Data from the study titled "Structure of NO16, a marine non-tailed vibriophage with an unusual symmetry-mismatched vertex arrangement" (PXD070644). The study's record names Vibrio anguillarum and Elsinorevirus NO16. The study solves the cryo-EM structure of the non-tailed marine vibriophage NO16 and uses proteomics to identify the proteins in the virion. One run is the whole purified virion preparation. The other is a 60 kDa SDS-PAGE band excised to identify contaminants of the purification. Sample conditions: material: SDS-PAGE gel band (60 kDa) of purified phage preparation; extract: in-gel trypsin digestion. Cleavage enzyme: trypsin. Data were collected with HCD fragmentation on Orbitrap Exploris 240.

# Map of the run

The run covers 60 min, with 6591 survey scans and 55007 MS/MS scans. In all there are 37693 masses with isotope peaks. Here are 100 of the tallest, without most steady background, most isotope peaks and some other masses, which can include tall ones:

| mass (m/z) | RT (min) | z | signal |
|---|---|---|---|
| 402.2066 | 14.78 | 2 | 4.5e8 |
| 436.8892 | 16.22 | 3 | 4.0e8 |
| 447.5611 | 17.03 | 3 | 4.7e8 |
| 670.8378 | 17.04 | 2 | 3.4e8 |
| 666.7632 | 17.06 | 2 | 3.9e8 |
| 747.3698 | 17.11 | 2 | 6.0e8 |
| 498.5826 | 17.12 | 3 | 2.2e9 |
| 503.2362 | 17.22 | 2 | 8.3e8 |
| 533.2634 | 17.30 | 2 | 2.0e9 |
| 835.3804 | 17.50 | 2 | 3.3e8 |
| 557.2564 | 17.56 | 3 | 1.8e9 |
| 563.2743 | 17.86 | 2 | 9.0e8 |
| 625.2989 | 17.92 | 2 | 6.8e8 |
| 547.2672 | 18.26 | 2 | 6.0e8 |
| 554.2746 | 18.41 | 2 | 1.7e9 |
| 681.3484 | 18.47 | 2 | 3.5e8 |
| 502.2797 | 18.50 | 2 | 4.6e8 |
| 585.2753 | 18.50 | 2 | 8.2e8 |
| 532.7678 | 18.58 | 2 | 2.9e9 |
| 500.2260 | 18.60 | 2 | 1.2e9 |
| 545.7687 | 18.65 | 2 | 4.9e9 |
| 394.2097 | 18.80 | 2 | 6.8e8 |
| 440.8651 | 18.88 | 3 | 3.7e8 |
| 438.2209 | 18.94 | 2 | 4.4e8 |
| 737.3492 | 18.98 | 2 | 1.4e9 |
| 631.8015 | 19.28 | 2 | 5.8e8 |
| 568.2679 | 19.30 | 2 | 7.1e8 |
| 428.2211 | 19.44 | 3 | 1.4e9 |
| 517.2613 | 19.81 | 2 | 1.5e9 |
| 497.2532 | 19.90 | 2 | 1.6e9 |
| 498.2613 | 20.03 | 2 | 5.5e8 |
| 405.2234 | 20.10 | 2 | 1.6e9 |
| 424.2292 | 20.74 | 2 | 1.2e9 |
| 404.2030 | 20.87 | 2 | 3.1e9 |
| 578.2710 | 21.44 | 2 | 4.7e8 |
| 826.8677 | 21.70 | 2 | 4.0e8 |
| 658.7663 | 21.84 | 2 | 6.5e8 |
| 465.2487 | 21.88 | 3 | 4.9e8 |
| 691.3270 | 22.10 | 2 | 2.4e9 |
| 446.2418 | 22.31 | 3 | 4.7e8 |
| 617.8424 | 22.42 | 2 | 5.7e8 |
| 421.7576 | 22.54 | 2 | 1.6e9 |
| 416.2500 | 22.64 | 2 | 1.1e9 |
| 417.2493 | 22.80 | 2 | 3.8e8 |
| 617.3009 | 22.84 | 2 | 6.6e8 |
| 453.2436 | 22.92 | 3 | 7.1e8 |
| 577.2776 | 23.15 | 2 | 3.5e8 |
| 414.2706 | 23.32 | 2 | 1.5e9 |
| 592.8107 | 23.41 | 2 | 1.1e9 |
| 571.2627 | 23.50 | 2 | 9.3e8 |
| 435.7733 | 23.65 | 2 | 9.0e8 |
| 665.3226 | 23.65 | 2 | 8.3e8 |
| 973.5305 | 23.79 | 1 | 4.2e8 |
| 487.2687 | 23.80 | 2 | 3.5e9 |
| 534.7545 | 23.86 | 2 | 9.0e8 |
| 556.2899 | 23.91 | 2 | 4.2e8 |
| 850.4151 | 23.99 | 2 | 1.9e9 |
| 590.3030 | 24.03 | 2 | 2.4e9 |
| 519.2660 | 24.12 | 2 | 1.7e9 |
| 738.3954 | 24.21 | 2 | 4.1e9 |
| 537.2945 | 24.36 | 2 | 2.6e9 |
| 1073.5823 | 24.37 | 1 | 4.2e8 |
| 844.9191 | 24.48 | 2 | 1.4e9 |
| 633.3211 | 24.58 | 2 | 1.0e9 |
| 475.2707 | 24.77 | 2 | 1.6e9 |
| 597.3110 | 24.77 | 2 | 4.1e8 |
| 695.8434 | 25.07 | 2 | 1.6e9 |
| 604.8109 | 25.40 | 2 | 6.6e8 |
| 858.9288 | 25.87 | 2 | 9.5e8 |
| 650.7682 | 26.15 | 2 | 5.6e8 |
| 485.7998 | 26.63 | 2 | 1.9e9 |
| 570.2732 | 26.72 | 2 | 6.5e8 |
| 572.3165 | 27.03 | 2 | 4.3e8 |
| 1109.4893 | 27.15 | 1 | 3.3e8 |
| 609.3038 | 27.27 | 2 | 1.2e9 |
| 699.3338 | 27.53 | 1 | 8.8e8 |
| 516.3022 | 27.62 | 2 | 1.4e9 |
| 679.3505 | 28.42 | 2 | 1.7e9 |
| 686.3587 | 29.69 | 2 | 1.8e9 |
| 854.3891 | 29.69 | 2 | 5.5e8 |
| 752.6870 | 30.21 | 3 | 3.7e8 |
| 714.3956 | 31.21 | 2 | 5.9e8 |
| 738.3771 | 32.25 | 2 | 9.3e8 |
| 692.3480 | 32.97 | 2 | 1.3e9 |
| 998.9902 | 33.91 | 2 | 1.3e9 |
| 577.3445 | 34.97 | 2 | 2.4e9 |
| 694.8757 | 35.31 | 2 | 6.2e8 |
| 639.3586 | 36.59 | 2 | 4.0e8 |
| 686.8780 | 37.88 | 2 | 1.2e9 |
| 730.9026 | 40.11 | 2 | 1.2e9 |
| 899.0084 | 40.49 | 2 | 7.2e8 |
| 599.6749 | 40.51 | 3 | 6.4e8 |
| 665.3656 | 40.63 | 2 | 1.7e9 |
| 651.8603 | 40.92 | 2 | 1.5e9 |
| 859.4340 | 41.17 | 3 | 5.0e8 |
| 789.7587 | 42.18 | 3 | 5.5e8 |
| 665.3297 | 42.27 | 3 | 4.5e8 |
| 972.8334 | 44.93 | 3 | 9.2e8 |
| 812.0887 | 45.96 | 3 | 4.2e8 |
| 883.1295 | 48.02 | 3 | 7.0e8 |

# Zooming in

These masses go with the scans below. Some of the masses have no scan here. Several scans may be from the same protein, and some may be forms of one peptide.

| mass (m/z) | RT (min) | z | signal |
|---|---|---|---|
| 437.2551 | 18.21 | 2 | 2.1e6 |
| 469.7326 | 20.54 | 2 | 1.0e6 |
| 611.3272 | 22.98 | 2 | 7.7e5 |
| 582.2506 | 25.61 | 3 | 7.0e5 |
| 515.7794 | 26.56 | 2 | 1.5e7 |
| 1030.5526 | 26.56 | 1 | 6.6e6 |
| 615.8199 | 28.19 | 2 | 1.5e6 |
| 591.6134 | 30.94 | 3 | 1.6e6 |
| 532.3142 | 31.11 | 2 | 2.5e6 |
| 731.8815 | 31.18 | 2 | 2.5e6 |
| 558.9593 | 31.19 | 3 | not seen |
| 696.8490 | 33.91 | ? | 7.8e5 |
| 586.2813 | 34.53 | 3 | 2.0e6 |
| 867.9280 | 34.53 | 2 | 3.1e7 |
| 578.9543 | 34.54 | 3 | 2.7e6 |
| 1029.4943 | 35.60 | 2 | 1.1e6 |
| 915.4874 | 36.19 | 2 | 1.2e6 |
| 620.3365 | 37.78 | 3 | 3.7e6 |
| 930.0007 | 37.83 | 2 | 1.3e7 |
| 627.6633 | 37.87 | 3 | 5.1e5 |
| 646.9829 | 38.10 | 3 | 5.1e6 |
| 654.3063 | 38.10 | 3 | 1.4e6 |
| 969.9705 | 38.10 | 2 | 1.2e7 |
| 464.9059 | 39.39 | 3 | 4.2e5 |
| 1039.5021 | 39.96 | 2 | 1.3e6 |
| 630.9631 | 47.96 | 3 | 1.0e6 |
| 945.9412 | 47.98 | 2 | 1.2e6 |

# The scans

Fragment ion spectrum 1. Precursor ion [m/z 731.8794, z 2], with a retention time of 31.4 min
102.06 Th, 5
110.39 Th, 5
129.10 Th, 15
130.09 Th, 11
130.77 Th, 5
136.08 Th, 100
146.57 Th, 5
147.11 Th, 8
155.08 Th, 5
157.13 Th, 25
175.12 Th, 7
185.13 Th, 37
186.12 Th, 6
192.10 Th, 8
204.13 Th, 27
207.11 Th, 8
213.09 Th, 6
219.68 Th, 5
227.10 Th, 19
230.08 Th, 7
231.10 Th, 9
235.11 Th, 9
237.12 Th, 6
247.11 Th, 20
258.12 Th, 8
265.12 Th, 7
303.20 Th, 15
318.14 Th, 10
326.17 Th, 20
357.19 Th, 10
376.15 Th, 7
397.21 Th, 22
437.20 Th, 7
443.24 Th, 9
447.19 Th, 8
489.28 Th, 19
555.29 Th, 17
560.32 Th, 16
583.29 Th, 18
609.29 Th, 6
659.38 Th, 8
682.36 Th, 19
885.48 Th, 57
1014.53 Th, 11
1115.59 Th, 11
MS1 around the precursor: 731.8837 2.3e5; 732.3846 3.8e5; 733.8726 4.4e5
Matched peaks: 147.11 = y1 +K | 204.13 = y2 +G | 303.20 = y3 +V | 489.28 = y4 +W | 560.32 = y5 +A | 659.38 = y6 +V | 885.48 = y8 +PE | 443.24 = y8^2 | 1014.53 = y9 +E | 1115.59 = y10 +T | 185.13 = b2 +IA | 129.10 = y1-18 | 130.09 = y1-17 | 186.12 = y2-18 | 157.13 = a2 | 207.11 = internal AY-28 | 213.09 = internal TE-18 | 227.10 = internal EP | 231.10 = internal TE | 235.11 = internal AY | 237.12 = internal YT-28 | 247.11 = internal YT-18 | 258.12 = internal AW | 265.12 = internal YT | 326.17 = internal PEV | 357.19 = internal VAW | 397.21 = internal PEVA | 583.29 = internal PEVAW | 682.36 = internal PEVAWV | 102.06 = imm E | 136.08 = imm Y
Proposed sequence: IAYTEPEVAWVGK (prob. 0.99)

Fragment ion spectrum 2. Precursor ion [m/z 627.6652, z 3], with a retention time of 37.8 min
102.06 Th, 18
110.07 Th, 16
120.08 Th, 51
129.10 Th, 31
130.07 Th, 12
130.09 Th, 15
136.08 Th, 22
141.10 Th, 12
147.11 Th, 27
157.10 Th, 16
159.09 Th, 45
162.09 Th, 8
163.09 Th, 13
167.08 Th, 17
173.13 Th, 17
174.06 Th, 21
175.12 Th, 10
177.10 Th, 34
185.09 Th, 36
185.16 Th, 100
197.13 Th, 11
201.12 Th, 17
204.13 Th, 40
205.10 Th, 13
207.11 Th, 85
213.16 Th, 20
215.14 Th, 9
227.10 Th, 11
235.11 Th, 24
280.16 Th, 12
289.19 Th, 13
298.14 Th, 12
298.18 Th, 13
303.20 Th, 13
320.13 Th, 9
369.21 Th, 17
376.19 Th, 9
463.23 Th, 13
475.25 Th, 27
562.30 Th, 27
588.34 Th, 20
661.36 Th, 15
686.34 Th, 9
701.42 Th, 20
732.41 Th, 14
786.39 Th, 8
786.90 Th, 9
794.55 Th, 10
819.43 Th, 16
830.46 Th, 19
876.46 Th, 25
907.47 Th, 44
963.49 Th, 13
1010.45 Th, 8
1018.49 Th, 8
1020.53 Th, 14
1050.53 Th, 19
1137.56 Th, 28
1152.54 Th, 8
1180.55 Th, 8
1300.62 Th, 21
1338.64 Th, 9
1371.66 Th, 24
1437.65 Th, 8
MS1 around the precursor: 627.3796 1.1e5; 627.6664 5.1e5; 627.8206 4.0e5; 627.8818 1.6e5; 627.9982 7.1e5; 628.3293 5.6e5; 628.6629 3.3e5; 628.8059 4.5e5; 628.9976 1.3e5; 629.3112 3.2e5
Compared with scan 1, the neutral mass is about 418.23 Da heavier. Shared peaks include that scan's y1, y2 and y3.
Matched peaks: 147.11 = y1 +K | 204.13 = y2 +G | 303.20 = y3 +V | 907.47 = y8 | 1137.56 = y10 +TE | 1300.62 = y11 +Y | 1371.66 = y12 +A | 686.34 = y12^2 | 786.39 = y14^2 +SI | 213.16 = b2 +VI | 129.10 = y1-18 | 130.09 = y1-17 | 1018.49 = y9-18 | 185.16 = a2 | 280.16 = internal IPS-18 | 298.18 = internal IPS | 369.21 = internal PSIA | 102.06 = imm E | 136.08 = imm Y | 159.09 = imm W
Proposed sequence: VIPSIAYTEPEVAWVGK + a sodium ion in place of a proton (+21.982 Da) (site open) (prob. 0.90)

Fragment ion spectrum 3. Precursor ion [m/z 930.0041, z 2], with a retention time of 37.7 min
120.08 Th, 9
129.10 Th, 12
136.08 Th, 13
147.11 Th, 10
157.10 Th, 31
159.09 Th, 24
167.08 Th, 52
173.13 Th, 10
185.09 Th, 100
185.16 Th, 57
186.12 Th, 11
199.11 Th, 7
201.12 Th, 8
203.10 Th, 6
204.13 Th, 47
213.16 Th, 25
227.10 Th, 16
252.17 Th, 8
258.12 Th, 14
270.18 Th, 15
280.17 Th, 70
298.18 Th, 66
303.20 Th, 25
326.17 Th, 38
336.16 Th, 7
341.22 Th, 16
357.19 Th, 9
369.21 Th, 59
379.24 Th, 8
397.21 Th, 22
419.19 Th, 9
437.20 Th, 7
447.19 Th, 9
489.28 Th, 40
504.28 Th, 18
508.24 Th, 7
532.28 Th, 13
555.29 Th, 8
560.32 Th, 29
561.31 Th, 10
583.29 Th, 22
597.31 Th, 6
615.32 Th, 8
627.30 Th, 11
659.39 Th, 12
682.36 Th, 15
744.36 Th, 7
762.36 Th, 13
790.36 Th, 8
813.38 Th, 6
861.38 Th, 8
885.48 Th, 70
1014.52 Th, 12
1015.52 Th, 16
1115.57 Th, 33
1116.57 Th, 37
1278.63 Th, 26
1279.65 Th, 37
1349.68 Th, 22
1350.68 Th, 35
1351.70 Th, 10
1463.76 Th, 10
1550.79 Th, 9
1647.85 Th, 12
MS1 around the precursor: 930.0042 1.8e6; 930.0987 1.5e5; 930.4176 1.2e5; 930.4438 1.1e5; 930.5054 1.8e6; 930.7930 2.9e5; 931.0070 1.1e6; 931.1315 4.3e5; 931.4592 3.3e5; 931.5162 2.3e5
Against scan 2, this peptide measures about 21.98 Da lighter. Shared peaks include scan 2's b2, y1, y2 and y3. Shifted by that mass: scan 2's y8 to 885.48, y10 to 1115.57, y11 to 1278.63, y12 to 1349.68.
Matched peaks: 147.11 = y1 +K | 204.13 = y2 +G | 303.20 = y3 +V | 489.28 = y4 +W | 560.32 = y5 +A | 659.39 = y6 +V | 885.48 = y8 +PE | 1014.52 = y9 +E | 1115.57 = y10 +T | 1278.63 = y11 +Y | 1349.68 = y12 +A | 213.16 = b2 +VI | 129.10 = y1-18 | 186.12 = y2-18 | 379.24 = b4-18 | 185.16 = a2 | 280.17 = internal IPS-18 | 298.18 = internal IPS | 326.17 = internal PEV | 336.16 = internal AYT | 357.19 = internal VAW | 369.21 = internal PSIA | 397.21 = internal PEVA | 532.28 = internal PSIAY | 583.29 = internal PEVAW | 682.36 = internal PEVAWV | 136.08 = imm Y | 159.09 = imm W | 1116.57 = y10 13C | 1350.68 = y12 13C
Proposed sequence: VIPSIAYTEPEVAWVGK (prob. 0.99)

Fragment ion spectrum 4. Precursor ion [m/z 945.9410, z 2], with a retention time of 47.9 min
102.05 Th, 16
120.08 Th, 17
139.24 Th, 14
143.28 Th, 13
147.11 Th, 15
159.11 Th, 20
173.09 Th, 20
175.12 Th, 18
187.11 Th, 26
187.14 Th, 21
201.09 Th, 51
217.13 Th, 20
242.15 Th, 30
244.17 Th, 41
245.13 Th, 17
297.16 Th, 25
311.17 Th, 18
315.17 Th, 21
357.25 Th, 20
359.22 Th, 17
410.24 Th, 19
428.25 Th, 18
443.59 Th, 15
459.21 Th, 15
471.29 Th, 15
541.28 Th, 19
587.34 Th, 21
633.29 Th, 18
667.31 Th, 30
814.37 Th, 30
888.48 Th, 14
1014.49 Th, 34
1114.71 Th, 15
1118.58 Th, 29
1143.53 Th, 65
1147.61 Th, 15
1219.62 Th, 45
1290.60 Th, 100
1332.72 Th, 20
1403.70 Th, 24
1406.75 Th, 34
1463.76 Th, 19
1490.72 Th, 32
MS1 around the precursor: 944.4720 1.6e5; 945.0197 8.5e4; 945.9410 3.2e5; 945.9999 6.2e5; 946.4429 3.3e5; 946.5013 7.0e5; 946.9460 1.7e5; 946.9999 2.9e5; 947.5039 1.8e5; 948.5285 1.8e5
Matched peaks: 175.12 = y1 +R | 667.31 = y5 | 814.37 = y6 +F | 1014.49 = y8 +SL | 1143.53 = y9 +E | 1290.60 = y10 +F | 1490.72 = y12 +SL | 201.09 = b2 +EA | 102.05 = a1 | 173.09 = a2 | 120.08 = imm F
Proposed sequence: EAAESLFESLFFSEER (prob. 0.99)

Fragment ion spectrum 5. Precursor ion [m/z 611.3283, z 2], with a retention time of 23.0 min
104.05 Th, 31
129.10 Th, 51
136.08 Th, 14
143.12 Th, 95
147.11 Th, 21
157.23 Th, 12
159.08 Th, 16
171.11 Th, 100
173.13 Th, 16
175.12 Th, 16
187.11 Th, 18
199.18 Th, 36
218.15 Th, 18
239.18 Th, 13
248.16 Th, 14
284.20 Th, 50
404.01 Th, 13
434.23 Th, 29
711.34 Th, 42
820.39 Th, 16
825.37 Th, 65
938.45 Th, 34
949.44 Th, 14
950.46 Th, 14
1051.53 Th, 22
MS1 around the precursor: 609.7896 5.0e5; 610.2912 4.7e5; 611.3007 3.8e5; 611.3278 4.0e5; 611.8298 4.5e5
Matched peaks: 147.11 = y1 +K | 218.15 = y2 +A | 434.23 = y4 +SE | 711.34 = y7 +GGY | 825.37 = y8 +N | 938.45 = y9 +I | 1051.53 = y10 +L | 171.11 = b2 +AV | 284.20 = b3 +L | 129.10 = y1-18 | 143.12 = a2 | 136.08 = imm Y
Proposed sequence: AVLINGGYSEAK (prob. 0.99)

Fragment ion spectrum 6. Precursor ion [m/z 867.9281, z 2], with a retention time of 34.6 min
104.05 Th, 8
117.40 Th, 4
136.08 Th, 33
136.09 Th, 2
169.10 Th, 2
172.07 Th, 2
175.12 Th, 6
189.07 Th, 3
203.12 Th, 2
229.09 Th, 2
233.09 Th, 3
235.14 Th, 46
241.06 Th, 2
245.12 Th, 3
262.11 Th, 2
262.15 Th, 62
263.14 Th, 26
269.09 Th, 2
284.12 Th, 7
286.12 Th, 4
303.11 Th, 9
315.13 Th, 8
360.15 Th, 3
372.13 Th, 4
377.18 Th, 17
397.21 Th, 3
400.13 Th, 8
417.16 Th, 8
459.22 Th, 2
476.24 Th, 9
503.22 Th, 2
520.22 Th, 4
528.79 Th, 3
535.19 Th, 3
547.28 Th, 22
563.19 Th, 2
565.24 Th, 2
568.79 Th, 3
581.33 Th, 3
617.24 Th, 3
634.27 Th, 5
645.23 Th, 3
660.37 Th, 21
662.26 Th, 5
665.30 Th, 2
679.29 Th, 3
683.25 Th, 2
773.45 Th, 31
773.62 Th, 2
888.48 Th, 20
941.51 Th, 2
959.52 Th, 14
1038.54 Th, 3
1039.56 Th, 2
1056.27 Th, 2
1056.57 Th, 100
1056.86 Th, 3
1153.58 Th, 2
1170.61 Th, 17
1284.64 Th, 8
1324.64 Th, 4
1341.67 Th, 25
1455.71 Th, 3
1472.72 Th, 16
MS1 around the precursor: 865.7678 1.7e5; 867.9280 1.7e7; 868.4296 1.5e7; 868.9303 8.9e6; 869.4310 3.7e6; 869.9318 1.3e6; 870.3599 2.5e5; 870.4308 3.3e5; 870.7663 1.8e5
Matched peaks: 175.12 = y1 +R | 262.15 = y2 +S | 377.18 = y3 +D | 476.24 = y4 +V | 547.28 = y5 +A | 660.37 = y6 +L | 773.45 = y7 +L | 888.48 = y8 +D | 959.52 = y9 +A | 1056.57 = y10 +P | 528.79 = y10^2 | 1170.61 = y11 +N | 1284.64 = y12 +N | 1341.67 = y13 +G | 1472.72 = y14 +M | 263.14 = b2 +YV | 565.24 = b5 +MGN | 679.29 = b6 +N | 360.15 = y3-17 | 459.22 = y4-17 | 941.51 = y9-18 | 1038.54 = y10-18 | 1153.58 = y11-17 | 1324.64 = y13-17 | 245.12 = b2-18 | 662.26 = b6-17 | 235.14 = a2 | 169.10 = internal PA | 172.07 = internal GN | 189.07 = internal MG | 229.09 = internal NN | 284.12 = internal PAD | 286.12 = internal GNN | 303.11 = internal MGN | 397.21 = internal PADL | 417.16 = internal MGNN | 581.33 = internal PADLLA | 104.05 = imm M | 136.08 = imm Y
Proposed sequence: YVMGNNPADLLAVDSR (prob. 0.99)

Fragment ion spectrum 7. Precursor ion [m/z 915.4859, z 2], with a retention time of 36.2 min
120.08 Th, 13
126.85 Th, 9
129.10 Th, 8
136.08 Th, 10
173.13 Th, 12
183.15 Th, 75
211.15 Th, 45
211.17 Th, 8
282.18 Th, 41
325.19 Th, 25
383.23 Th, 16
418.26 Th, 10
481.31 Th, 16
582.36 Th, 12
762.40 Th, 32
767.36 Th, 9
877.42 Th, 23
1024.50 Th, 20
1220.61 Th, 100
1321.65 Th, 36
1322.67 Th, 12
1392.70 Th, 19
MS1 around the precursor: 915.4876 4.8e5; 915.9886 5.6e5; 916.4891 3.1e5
Matched peaks: 418.26 = y4 | 762.40 = y8 | 877.42 = y9 +D | 1024.50 = y10 +F | 1220.61 = y12 +PV | 1321.65 = y13 +T | 1392.70 = y14 +A | 325.19 = b4 | 129.10 = y1-18 | 183.15 = internal LP-28 | 211.15 = internal LP | 282.18 = internal PIA | 383.23 = internal PIAT | 120.08 = imm F
Proposed sequence: GGLPIATPVFDGASEASIK (prob. 0.90)

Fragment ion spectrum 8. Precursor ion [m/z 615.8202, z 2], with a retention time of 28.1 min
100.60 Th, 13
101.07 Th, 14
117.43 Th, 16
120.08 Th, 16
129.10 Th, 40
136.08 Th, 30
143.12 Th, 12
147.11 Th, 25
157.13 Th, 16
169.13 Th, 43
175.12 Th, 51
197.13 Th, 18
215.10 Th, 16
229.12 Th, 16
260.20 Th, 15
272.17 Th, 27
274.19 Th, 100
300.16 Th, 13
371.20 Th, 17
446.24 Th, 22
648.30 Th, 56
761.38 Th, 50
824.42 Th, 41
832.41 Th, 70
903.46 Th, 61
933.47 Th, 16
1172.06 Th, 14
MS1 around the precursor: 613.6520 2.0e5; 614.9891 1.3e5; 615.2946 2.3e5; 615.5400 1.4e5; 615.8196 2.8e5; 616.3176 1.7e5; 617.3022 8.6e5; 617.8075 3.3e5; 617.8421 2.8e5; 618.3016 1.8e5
Matched peaks: 175.12 = y1 +R | 274.19 = y2 +V | 446.24 = y4 +GD | 648.30 = y6 +SD | 761.38 = y7 +L | 832.41 = y8 +A | 903.46 = y9 +A | 215.10 = b2 +VD | 824.42 = b9-18 | 229.12 = internal DI | 300.16 = internal DIA | 371.20 = internal DIAA
Proposed sequence: VDIAALSDGDVR (prob. 0.99)

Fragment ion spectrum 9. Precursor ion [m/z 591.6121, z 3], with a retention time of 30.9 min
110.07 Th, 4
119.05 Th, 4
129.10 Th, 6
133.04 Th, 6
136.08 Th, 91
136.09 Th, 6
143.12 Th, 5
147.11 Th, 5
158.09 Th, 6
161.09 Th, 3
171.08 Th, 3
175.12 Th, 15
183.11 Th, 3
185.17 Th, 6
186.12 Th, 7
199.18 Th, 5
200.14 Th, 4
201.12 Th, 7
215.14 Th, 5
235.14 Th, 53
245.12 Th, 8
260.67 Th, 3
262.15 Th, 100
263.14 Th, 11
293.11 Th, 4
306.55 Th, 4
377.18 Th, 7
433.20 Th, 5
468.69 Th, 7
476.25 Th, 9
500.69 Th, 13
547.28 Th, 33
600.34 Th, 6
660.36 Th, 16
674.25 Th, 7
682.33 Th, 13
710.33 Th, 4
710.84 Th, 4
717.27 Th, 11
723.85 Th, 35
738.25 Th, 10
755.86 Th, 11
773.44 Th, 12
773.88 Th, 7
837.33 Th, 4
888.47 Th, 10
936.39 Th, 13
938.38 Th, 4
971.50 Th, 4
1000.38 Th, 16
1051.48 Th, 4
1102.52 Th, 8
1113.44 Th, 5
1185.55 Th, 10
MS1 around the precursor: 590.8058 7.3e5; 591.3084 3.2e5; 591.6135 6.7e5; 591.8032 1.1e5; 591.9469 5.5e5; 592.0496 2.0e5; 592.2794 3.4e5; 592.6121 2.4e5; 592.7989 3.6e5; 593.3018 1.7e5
Matched peaks: no ion series assigned
Proposed sequence: unidentified

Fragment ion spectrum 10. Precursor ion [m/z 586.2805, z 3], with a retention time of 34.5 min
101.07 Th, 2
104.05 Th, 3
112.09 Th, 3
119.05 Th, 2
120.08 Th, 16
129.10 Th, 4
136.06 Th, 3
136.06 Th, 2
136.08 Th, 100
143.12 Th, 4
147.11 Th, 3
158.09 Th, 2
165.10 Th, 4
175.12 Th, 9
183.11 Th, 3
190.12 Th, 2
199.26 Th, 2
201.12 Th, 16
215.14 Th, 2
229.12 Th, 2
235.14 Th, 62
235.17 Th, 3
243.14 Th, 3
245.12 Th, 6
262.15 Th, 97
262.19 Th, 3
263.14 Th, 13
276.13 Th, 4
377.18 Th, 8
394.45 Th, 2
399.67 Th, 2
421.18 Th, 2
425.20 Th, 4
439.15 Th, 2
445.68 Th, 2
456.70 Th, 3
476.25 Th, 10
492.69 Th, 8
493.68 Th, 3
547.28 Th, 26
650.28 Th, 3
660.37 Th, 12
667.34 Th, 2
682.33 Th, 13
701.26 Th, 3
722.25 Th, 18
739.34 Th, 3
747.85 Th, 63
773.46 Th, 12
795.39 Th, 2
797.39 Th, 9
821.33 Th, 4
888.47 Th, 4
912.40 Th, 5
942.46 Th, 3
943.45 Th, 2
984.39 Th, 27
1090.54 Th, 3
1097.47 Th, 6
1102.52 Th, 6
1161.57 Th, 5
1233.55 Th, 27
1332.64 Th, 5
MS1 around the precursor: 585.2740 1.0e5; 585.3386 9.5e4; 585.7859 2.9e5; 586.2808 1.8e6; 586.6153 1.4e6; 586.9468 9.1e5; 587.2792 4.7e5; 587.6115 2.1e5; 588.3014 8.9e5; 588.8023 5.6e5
Matched peaks: no ion series assigned
Proposed sequence: not identified

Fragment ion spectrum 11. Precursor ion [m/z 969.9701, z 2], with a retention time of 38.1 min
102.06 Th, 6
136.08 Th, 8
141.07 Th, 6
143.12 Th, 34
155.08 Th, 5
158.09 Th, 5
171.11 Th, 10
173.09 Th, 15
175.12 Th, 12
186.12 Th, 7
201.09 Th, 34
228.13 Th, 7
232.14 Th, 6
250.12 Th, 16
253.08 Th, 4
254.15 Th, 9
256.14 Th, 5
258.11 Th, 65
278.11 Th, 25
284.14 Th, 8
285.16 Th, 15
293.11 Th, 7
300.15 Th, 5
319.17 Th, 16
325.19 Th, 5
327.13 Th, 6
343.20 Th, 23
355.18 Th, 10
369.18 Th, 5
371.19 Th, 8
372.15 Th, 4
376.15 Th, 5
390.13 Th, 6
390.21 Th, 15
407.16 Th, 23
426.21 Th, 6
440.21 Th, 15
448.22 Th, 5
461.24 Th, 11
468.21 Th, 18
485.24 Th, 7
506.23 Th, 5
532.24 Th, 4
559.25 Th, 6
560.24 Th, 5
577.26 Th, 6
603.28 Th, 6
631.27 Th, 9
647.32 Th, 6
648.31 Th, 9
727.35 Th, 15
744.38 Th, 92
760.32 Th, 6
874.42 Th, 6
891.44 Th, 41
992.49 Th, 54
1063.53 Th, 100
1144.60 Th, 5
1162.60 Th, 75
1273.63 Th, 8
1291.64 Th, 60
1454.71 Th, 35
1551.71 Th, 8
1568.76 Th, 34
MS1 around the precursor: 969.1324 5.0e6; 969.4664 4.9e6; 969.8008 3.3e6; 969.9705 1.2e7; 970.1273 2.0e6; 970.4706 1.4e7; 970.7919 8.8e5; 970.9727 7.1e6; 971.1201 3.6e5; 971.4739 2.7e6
Matched peaks: 175.12 = y1 +R | 232.14 = y2 +G | 319.17 = y3 +S | 390.21 = y4 +A | 461.24 = y5 +A | 647.32 = y6 +W | 744.38 = y7 +P | 891.44 = y8 +F | 992.49 = y9 +T | 1063.53 = y10 +A | 1162.60 = y11 +V | 1291.64 = y12 +E | 1454.71 = y13 +Y | 1568.76 = y14 +N | 201.09 = b2 +AE | 258.11 = b3 +G | 371.19 = b4 +I | 485.24 = b5 +N | 158.09 = y1-17 | 727.35 = y7-17 | 874.42 = y8-17 | 1144.60 = y11-18 | 1273.63 = y12-18 | 1551.71 = y14-17 | 468.21 = b5-17 | 631.27 = b6-17 | 760.32 = b7-17 | 173.09 = a2 | 343.20 = a4 | 143.12 = internal GI-28 | 171.11 = internal GI | 228.13 = internal IN | 250.12 = internal NY-28 | 256.14 = internal PW-28 | 278.11 = internal NY | 284.14 = internal PW | 285.16 = internal GIN | 293.11 = internal YE | 300.15 = internal EGI | 355.18 = internal PWA | 407.16 = internal NYE | 426.21 = internal PWAA | 448.22 = internal GINY | 506.23 = internal NYEV | 102.06 = imm E | 136.08 = imm Y
Proposed sequence: AEGINYEVATFPWAASGR (prob. 0.99)

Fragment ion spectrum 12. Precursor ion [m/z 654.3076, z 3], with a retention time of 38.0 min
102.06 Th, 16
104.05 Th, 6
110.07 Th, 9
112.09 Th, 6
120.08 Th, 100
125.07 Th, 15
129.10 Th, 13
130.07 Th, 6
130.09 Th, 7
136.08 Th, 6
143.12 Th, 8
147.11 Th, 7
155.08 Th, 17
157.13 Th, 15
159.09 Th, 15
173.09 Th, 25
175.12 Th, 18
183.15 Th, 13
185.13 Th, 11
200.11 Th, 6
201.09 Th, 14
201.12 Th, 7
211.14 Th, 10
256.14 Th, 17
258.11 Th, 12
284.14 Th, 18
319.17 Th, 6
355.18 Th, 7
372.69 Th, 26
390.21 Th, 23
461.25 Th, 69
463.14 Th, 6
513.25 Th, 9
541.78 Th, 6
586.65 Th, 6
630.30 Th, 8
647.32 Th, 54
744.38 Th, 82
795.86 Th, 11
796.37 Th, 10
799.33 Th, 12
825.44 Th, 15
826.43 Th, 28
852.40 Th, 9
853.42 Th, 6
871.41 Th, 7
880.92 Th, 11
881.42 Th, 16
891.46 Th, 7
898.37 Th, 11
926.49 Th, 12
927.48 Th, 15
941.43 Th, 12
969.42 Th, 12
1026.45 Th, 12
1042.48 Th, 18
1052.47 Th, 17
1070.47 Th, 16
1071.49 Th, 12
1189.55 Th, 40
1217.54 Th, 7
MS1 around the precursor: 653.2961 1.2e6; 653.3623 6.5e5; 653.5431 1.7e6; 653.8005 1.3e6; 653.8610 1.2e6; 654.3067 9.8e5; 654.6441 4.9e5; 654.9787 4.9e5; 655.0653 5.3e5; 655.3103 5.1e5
Relative to scan 11, the neutral mass is about 21.98 Da heavier. The peaks in common include scan 11's b3, y1, y3, y4, y5, y6, y7 and y8.
Matched peaks: 175.12 = y1 +R | 319.17 = y3 +SG | 390.21 = y4 +A | 461.25 = y5 +A | 647.32 = y6 +W | 744.38 = y7 +P | 372.69 = y7^2 | 891.46 = y8 +F | 795.86 = y14^2 | 852.40 = y15^2 +I | 880.92 = y16^2 +G | 201.09 = b2 +AE | 258.11 = b3 +G | 799.33 = b7 | 969.42 = b9 +VA | 1070.47 = b10 +T | 1217.54 = b11 +F | 630.30 = y6-17 | 1052.47 = b10-18 | 173.09 = a2 | 941.43 = a9 | 1042.48 = a10 | 1189.55 = a11 | 256.14 = internal PW-28 | 284.14 = internal PW | 355.18 = internal PWA | 102.06 = imm E | 112.09 = imm R-17 | 120.08 = imm F | 136.08 = imm Y | 159.09 = imm W | 881.42 = y16^2 13C
Proposed sequence: AEGINYEVATFPWAASGR with a sodium ion in place of a proton (+21.982 Da); the site is not settled (prob. 0.90)

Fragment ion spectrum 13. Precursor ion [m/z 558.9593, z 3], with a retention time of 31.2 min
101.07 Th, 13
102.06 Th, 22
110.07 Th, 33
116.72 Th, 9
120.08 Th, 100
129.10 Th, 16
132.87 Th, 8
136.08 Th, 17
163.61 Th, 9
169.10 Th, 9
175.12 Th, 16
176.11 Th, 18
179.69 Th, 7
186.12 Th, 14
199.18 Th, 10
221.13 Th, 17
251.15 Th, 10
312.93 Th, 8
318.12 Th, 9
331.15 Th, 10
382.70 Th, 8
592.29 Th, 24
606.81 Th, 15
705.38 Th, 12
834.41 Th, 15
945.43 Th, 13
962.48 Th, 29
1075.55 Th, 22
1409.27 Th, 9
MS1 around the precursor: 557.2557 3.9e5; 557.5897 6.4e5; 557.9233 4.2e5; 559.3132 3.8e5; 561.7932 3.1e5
Matched peaks: 175.12 = y1 +R | 592.29 = y5 | 705.38 = y6 +L | 834.41 = y7 +E | 962.48 = y8 +Q | 1075.55 = y9 +I | 606.81 = y10^2 +H | 945.43 = y8-17 | 221.13 = a2 | 251.15 = internal IH | 331.15 = internal C[Carbamidomethyl]VA | 101.07 = imm Q | 102.06 = imm E | 110.07 = imm H | 120.08 = imm F
Proposed sequence: FTTIHIQELSC[Carbamidomethyl]VAR (prob. 0.99)

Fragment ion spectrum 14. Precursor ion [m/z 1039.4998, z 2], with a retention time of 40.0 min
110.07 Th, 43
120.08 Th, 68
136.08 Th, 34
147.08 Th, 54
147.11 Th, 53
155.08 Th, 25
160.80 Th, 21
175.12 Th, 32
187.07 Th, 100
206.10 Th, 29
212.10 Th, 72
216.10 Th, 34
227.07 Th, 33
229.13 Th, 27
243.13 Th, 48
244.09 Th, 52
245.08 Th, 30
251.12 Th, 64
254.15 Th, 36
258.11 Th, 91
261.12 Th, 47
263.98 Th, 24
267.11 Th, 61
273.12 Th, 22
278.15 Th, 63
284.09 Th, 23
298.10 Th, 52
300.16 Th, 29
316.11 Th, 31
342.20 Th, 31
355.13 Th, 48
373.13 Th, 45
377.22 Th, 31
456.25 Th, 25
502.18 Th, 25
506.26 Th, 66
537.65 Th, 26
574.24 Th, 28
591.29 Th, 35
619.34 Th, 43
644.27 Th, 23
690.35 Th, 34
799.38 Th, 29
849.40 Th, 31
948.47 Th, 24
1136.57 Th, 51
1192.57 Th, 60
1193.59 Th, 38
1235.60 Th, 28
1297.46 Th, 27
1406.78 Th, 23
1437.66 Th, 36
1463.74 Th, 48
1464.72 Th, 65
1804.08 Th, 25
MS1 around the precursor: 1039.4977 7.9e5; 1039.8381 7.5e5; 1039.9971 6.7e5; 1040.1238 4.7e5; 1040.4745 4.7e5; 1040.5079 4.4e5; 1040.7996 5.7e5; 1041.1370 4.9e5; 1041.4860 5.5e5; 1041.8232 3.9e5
Matched peaks: 147.11 = y1 +K | 278.15 = y2 +M | 377.22 = y3 +V | 506.26 = y4 +E | 619.34 = y5 +I | 1192.57 = y10 | 1463.74 = y13 +GTL | 245.08 = b2 +ED | 316.11 = b3 +A | 373.13 = b4 +G | 502.18 = b5 +E | 227.07 = b2-18 | 298.10 = b3-18 | 355.13 = b4-18 | 244.09 = internal DAG | 258.11 = internal AGE | 300.16 = internal GEL | 342.20 = internal DII
Proposed sequence: EDAGELGTLDETDIIEVMK (prob. 0.99)

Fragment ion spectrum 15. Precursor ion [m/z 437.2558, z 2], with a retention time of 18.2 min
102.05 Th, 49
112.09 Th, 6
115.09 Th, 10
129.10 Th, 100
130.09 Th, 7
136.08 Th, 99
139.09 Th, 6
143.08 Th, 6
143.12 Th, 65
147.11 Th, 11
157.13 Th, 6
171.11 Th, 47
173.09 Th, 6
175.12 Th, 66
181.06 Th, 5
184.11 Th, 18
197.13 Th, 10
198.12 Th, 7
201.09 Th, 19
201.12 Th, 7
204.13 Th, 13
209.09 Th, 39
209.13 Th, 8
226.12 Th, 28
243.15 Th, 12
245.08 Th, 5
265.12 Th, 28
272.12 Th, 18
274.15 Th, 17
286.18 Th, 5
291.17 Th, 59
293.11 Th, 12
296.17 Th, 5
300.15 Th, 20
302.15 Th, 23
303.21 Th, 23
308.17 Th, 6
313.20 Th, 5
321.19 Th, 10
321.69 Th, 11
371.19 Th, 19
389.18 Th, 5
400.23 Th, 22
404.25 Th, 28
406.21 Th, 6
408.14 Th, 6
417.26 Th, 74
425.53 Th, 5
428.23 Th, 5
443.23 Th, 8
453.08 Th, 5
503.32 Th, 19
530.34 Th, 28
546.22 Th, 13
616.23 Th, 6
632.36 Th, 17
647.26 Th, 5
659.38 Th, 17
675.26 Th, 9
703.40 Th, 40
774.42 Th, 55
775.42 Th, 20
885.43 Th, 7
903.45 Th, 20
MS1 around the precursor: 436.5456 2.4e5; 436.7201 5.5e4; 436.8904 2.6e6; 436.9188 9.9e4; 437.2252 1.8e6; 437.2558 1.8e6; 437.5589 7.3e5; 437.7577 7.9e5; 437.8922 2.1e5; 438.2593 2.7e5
Matched peaks: 147.11 = y1 +K | 204.13 = y2 +G | 291.17 = y3 +S | 404.25 = y4 +I | 503.32 = y5 +V | 632.36 = y6 +E | 703.40 = y7 +A | 171.11 = b2 +VA | 371.19 = b4 +AE | 129.10 = y1-18 | 130.09 = y1-17 | 143.12 = a2 | 272.12 = internal AAE | 300.15 = internal AEV | 102.05 = imm E
Proposed sequence: VAAEVISGK (prob. 0.99)

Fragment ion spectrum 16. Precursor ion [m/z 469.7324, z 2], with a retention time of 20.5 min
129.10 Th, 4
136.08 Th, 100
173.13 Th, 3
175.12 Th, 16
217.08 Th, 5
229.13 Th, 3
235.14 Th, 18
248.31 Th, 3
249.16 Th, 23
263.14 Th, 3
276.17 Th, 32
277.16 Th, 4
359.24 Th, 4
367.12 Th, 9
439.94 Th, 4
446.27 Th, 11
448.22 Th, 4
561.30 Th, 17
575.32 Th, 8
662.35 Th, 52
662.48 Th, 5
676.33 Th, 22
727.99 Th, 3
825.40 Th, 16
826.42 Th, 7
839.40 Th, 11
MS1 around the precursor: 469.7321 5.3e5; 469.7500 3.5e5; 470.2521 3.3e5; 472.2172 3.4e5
Matched peaks: 175.12 = y1 +R | 276.17 = y2 +T | 448.22 = y4 +GD | 561.30 = y5 +L | 676.33 = y6 +D | 839.40 = y7 +Y | 263.14 = b2 +VY | 235.14 = a2 | 217.08 = internal DT | 136.08 = imm Y
Proposed sequence: VYDLGDTR (prob. 0.99)

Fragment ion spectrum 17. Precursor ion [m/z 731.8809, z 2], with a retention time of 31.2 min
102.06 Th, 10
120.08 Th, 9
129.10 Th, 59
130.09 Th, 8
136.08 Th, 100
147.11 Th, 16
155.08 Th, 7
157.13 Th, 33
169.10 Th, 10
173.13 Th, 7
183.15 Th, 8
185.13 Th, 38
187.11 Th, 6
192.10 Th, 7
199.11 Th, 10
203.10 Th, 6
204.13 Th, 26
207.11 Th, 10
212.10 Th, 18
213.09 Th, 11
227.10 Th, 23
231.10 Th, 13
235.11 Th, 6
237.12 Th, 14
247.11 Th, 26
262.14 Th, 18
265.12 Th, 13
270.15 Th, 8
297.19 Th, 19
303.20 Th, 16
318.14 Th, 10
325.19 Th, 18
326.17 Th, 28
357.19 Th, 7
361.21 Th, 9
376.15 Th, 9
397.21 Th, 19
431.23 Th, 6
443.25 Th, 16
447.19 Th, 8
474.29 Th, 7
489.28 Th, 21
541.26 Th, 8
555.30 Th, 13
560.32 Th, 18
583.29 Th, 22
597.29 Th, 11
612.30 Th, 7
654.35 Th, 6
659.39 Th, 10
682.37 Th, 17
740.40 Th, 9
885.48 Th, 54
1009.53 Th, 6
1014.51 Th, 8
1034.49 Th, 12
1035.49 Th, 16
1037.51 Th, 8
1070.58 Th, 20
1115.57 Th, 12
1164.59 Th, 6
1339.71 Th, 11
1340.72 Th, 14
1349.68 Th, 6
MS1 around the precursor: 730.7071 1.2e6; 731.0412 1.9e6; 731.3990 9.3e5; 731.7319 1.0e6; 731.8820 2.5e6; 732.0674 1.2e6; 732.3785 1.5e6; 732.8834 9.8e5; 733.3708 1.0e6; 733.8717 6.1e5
The same precursor as scan 1 and at about the same time. Shared peaks include scan 1's y3, y4, y5, y6, y8, y8^2, y9 and y10.
Matched peaks: 147.11 = y1 +K | 204.13 = y2 +G | 303.20 = y3 +V | 489.28 = y4 +W | 560.32 = y5 +A | 659.39 = y6 +V | 885.48 = y8 +PE | 443.25 = y8^2 | 1014.51 = y9 +E | 1115.57 = y10 +T | 1349.68 = y12 +AY | 185.13 = b2 +IA | 129.10 = y1-18 | 130.09 = y1-17 | 187.11 = y2-17 | 431.23 = b4-18 | 157.13 = a2 | 326.17 = internal PEV | 357.19 = internal VAW | 397.21 = internal PEVA | 583.29 = internal PEVAW | 102.06 = imm E | 136.08 = imm Y
Proposed sequence: IAYTEPEVAWVGK (prob. 0.99)

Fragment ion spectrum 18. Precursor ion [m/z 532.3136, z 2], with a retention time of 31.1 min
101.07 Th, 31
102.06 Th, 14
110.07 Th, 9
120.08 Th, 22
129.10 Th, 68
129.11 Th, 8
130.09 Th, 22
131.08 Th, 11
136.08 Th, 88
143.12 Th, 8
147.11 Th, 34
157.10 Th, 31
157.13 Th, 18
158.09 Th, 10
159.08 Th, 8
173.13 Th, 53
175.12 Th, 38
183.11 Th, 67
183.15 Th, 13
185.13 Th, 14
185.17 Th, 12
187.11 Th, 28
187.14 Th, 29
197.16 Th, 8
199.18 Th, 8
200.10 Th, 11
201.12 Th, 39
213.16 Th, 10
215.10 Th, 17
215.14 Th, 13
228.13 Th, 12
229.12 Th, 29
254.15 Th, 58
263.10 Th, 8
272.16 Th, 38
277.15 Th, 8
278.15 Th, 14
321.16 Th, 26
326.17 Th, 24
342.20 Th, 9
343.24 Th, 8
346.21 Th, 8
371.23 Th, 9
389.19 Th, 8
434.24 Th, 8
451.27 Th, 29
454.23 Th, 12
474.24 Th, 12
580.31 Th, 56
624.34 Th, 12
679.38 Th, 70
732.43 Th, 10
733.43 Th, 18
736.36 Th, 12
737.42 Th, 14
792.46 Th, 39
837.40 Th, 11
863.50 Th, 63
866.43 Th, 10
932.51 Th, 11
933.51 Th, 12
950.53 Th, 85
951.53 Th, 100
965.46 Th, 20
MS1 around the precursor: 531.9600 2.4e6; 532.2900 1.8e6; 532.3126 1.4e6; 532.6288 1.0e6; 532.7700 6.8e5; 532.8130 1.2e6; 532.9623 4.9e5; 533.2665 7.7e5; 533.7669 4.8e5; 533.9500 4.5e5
Matched peaks: 175.12 = y1 +R | 451.27 = y3 +IY | 580.31 = y4 +E | 679.38 = y5 +V | 792.46 = y6 +L | 863.50 = y7 +A | 950.53 = y8 +S | 201.12 = b2 +IS | 272.16 = b3 +A | 158.09 = y1-17 | 321.16 = y2-17 | 434.24 = y3-17 | 932.51 = y8-18 | 183.11 = b2-18 | 254.15 = b3-18 | 173.13 = a2 | 131.08 = internal SA-28 | 157.13 = internal AL-28 | 159.08 = internal SA | 185.13 = internal AL | 185.17 = internal LV-28 | 213.16 = internal LV | 229.12 = internal VE | 277.15 = internal IY | 342.20 = internal LVE | 371.23 = internal SALV | 102.06 = imm E | 129.11 = imm R | 136.08 = imm Y | 933.51 = y8-18 13C | 951.53 = y8 13C
Proposed sequence: ISALVEIYR (prob. 0.90)

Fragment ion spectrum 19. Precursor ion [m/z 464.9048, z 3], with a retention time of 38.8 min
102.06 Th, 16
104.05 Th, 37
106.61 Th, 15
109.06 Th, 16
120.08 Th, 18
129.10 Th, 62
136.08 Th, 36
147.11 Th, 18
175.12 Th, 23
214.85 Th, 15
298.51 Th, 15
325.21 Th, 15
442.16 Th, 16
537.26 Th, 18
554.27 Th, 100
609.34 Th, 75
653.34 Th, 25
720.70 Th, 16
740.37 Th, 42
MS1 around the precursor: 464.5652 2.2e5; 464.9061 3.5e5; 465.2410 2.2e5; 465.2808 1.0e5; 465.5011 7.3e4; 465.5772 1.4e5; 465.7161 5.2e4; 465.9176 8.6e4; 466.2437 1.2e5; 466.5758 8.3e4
Matched peaks: no ion series assigned
Proposed sequence: not identified

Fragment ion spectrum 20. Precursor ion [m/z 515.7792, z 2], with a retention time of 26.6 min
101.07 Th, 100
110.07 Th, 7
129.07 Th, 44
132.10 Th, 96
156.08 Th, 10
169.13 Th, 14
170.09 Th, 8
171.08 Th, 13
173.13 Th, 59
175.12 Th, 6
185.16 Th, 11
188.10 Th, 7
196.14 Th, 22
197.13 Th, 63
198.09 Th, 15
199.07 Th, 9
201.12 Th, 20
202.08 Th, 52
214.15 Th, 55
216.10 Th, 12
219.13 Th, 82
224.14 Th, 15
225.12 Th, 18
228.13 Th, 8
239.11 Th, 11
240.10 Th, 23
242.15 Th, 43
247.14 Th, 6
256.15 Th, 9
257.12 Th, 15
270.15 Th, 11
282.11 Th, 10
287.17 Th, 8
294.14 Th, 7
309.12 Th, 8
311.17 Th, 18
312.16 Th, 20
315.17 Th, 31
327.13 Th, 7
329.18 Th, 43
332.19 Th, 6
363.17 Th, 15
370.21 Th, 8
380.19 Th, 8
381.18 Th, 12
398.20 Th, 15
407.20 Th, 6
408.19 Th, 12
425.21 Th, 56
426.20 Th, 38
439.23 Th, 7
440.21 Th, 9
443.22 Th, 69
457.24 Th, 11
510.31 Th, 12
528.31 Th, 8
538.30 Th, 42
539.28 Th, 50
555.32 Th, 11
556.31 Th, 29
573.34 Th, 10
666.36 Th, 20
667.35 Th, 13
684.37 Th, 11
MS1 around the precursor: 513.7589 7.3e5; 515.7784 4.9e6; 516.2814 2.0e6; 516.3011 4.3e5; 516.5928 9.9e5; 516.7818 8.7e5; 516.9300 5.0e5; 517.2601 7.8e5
Matched peaks: 132.10 = y1 +I | 219.13 = y2 +S | 242.15 = b2 +QI | 329.18 = b3 +S | 443.22 = b4 +N | 556.31 = b5 +L | 684.37 = b6 +Q | 201.12 = y2-18 | 457.24 = y4-18 | 224.14 = b2-18 | 225.12 = b2-17 | 311.17 = b3-18 | 312.16 = b3-17 | 425.21 = b4-18 | 426.20 = b4-17 | 538.30 = b5-18 | 539.28 = b5-17 | 666.36 = b6-18 | 101.07 = a1 | 214.15 = a2 | 528.31 = a5 | 188.10 = internal QS-28 | 198.09 = internal QS-18 | 202.08 = internal SN | 216.10 = internal QS | 228.13 = internal NL | 257.12 = internal QQ | 315.17 = internal ISN | 370.21 = internal LQQ
Proposed sequence: QISNLQQSI (prob. 0.99)

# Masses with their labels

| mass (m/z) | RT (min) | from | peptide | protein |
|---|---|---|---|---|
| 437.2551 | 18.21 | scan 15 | VAAEVISGK | lpdA |
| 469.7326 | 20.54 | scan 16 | VYDLGDTR | rpoB |
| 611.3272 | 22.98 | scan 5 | AVLINGGYSEAK | rpoB |
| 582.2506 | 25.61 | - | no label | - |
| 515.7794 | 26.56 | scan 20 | QISNLQQSI | - |
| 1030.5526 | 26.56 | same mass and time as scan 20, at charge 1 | QISNLQQSI | - |
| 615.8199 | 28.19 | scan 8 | VDIAALSDGDVR | rpoB |
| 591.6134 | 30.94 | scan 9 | no label | - |
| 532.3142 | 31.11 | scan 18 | ISALVEIYR | rpoB |
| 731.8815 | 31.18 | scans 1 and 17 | IAYTEPEVAWVGK | lpdA |
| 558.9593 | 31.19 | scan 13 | FTTIHIQELSC[Carbamidomethyl]VAR | rpoB |
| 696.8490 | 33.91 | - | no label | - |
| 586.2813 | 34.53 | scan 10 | no label | - |
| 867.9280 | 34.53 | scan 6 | YVMGNNPADLLAVDSR | - |
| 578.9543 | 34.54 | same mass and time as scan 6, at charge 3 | YVMGNNPADLLAVDSR | - |
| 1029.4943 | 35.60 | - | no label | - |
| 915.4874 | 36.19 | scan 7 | GGLPIATPVFDGASEASIK | rpoB |
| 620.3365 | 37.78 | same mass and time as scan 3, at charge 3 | VIPSIAYTEPEVAWVGK | lpdA |
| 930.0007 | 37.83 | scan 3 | VIPSIAYTEPEVAWVGK | lpdA |
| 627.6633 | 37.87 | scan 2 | VIPSIAYTEPEVAWVGK and a sodium ion in place of a proton (+21.982 Da), position not fixed by the fragments | lpdA |
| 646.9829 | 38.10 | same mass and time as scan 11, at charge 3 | AEGINYEVATFPWAASGR | lpdA |
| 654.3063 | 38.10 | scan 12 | AEGINYEVATFPWAASGR + a sodium ion in place of a proton (+21.982 Da) (site open) | lpdA |
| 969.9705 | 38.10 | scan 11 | AEGINYEVATFPWAASGR | lpdA |
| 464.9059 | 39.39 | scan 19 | no label | - |
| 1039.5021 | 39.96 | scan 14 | EDAGELGTLDETDIIEVMK | rpoB |
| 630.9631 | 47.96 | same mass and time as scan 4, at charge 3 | EAAESLFESLFFSEER | rpoB |
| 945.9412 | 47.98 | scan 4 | EAAESLFESLFFSEER | rpoB |

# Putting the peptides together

- Scans 1, 2, 3, 11, 12, 15 and 17: 4 peptides of Dihydrolipoyl dehydrogenase (lpdA, A0A191W1L6). These scans cover residues 330-338, 346-362 and 369-386 of its 475 residues.
- Scans 4, 5, 7, 8, 13, 14, 16 and 18: 8 peptides of DNA-directed RNA polymerase subunit beta (rpoB, A0A1Q1L9C9). These scans cover residues 360-368, 379-394, 412-430, 828-841, 977-988, 1148-1155, 1158-1169 and 1177-1195 of its 1342 residues.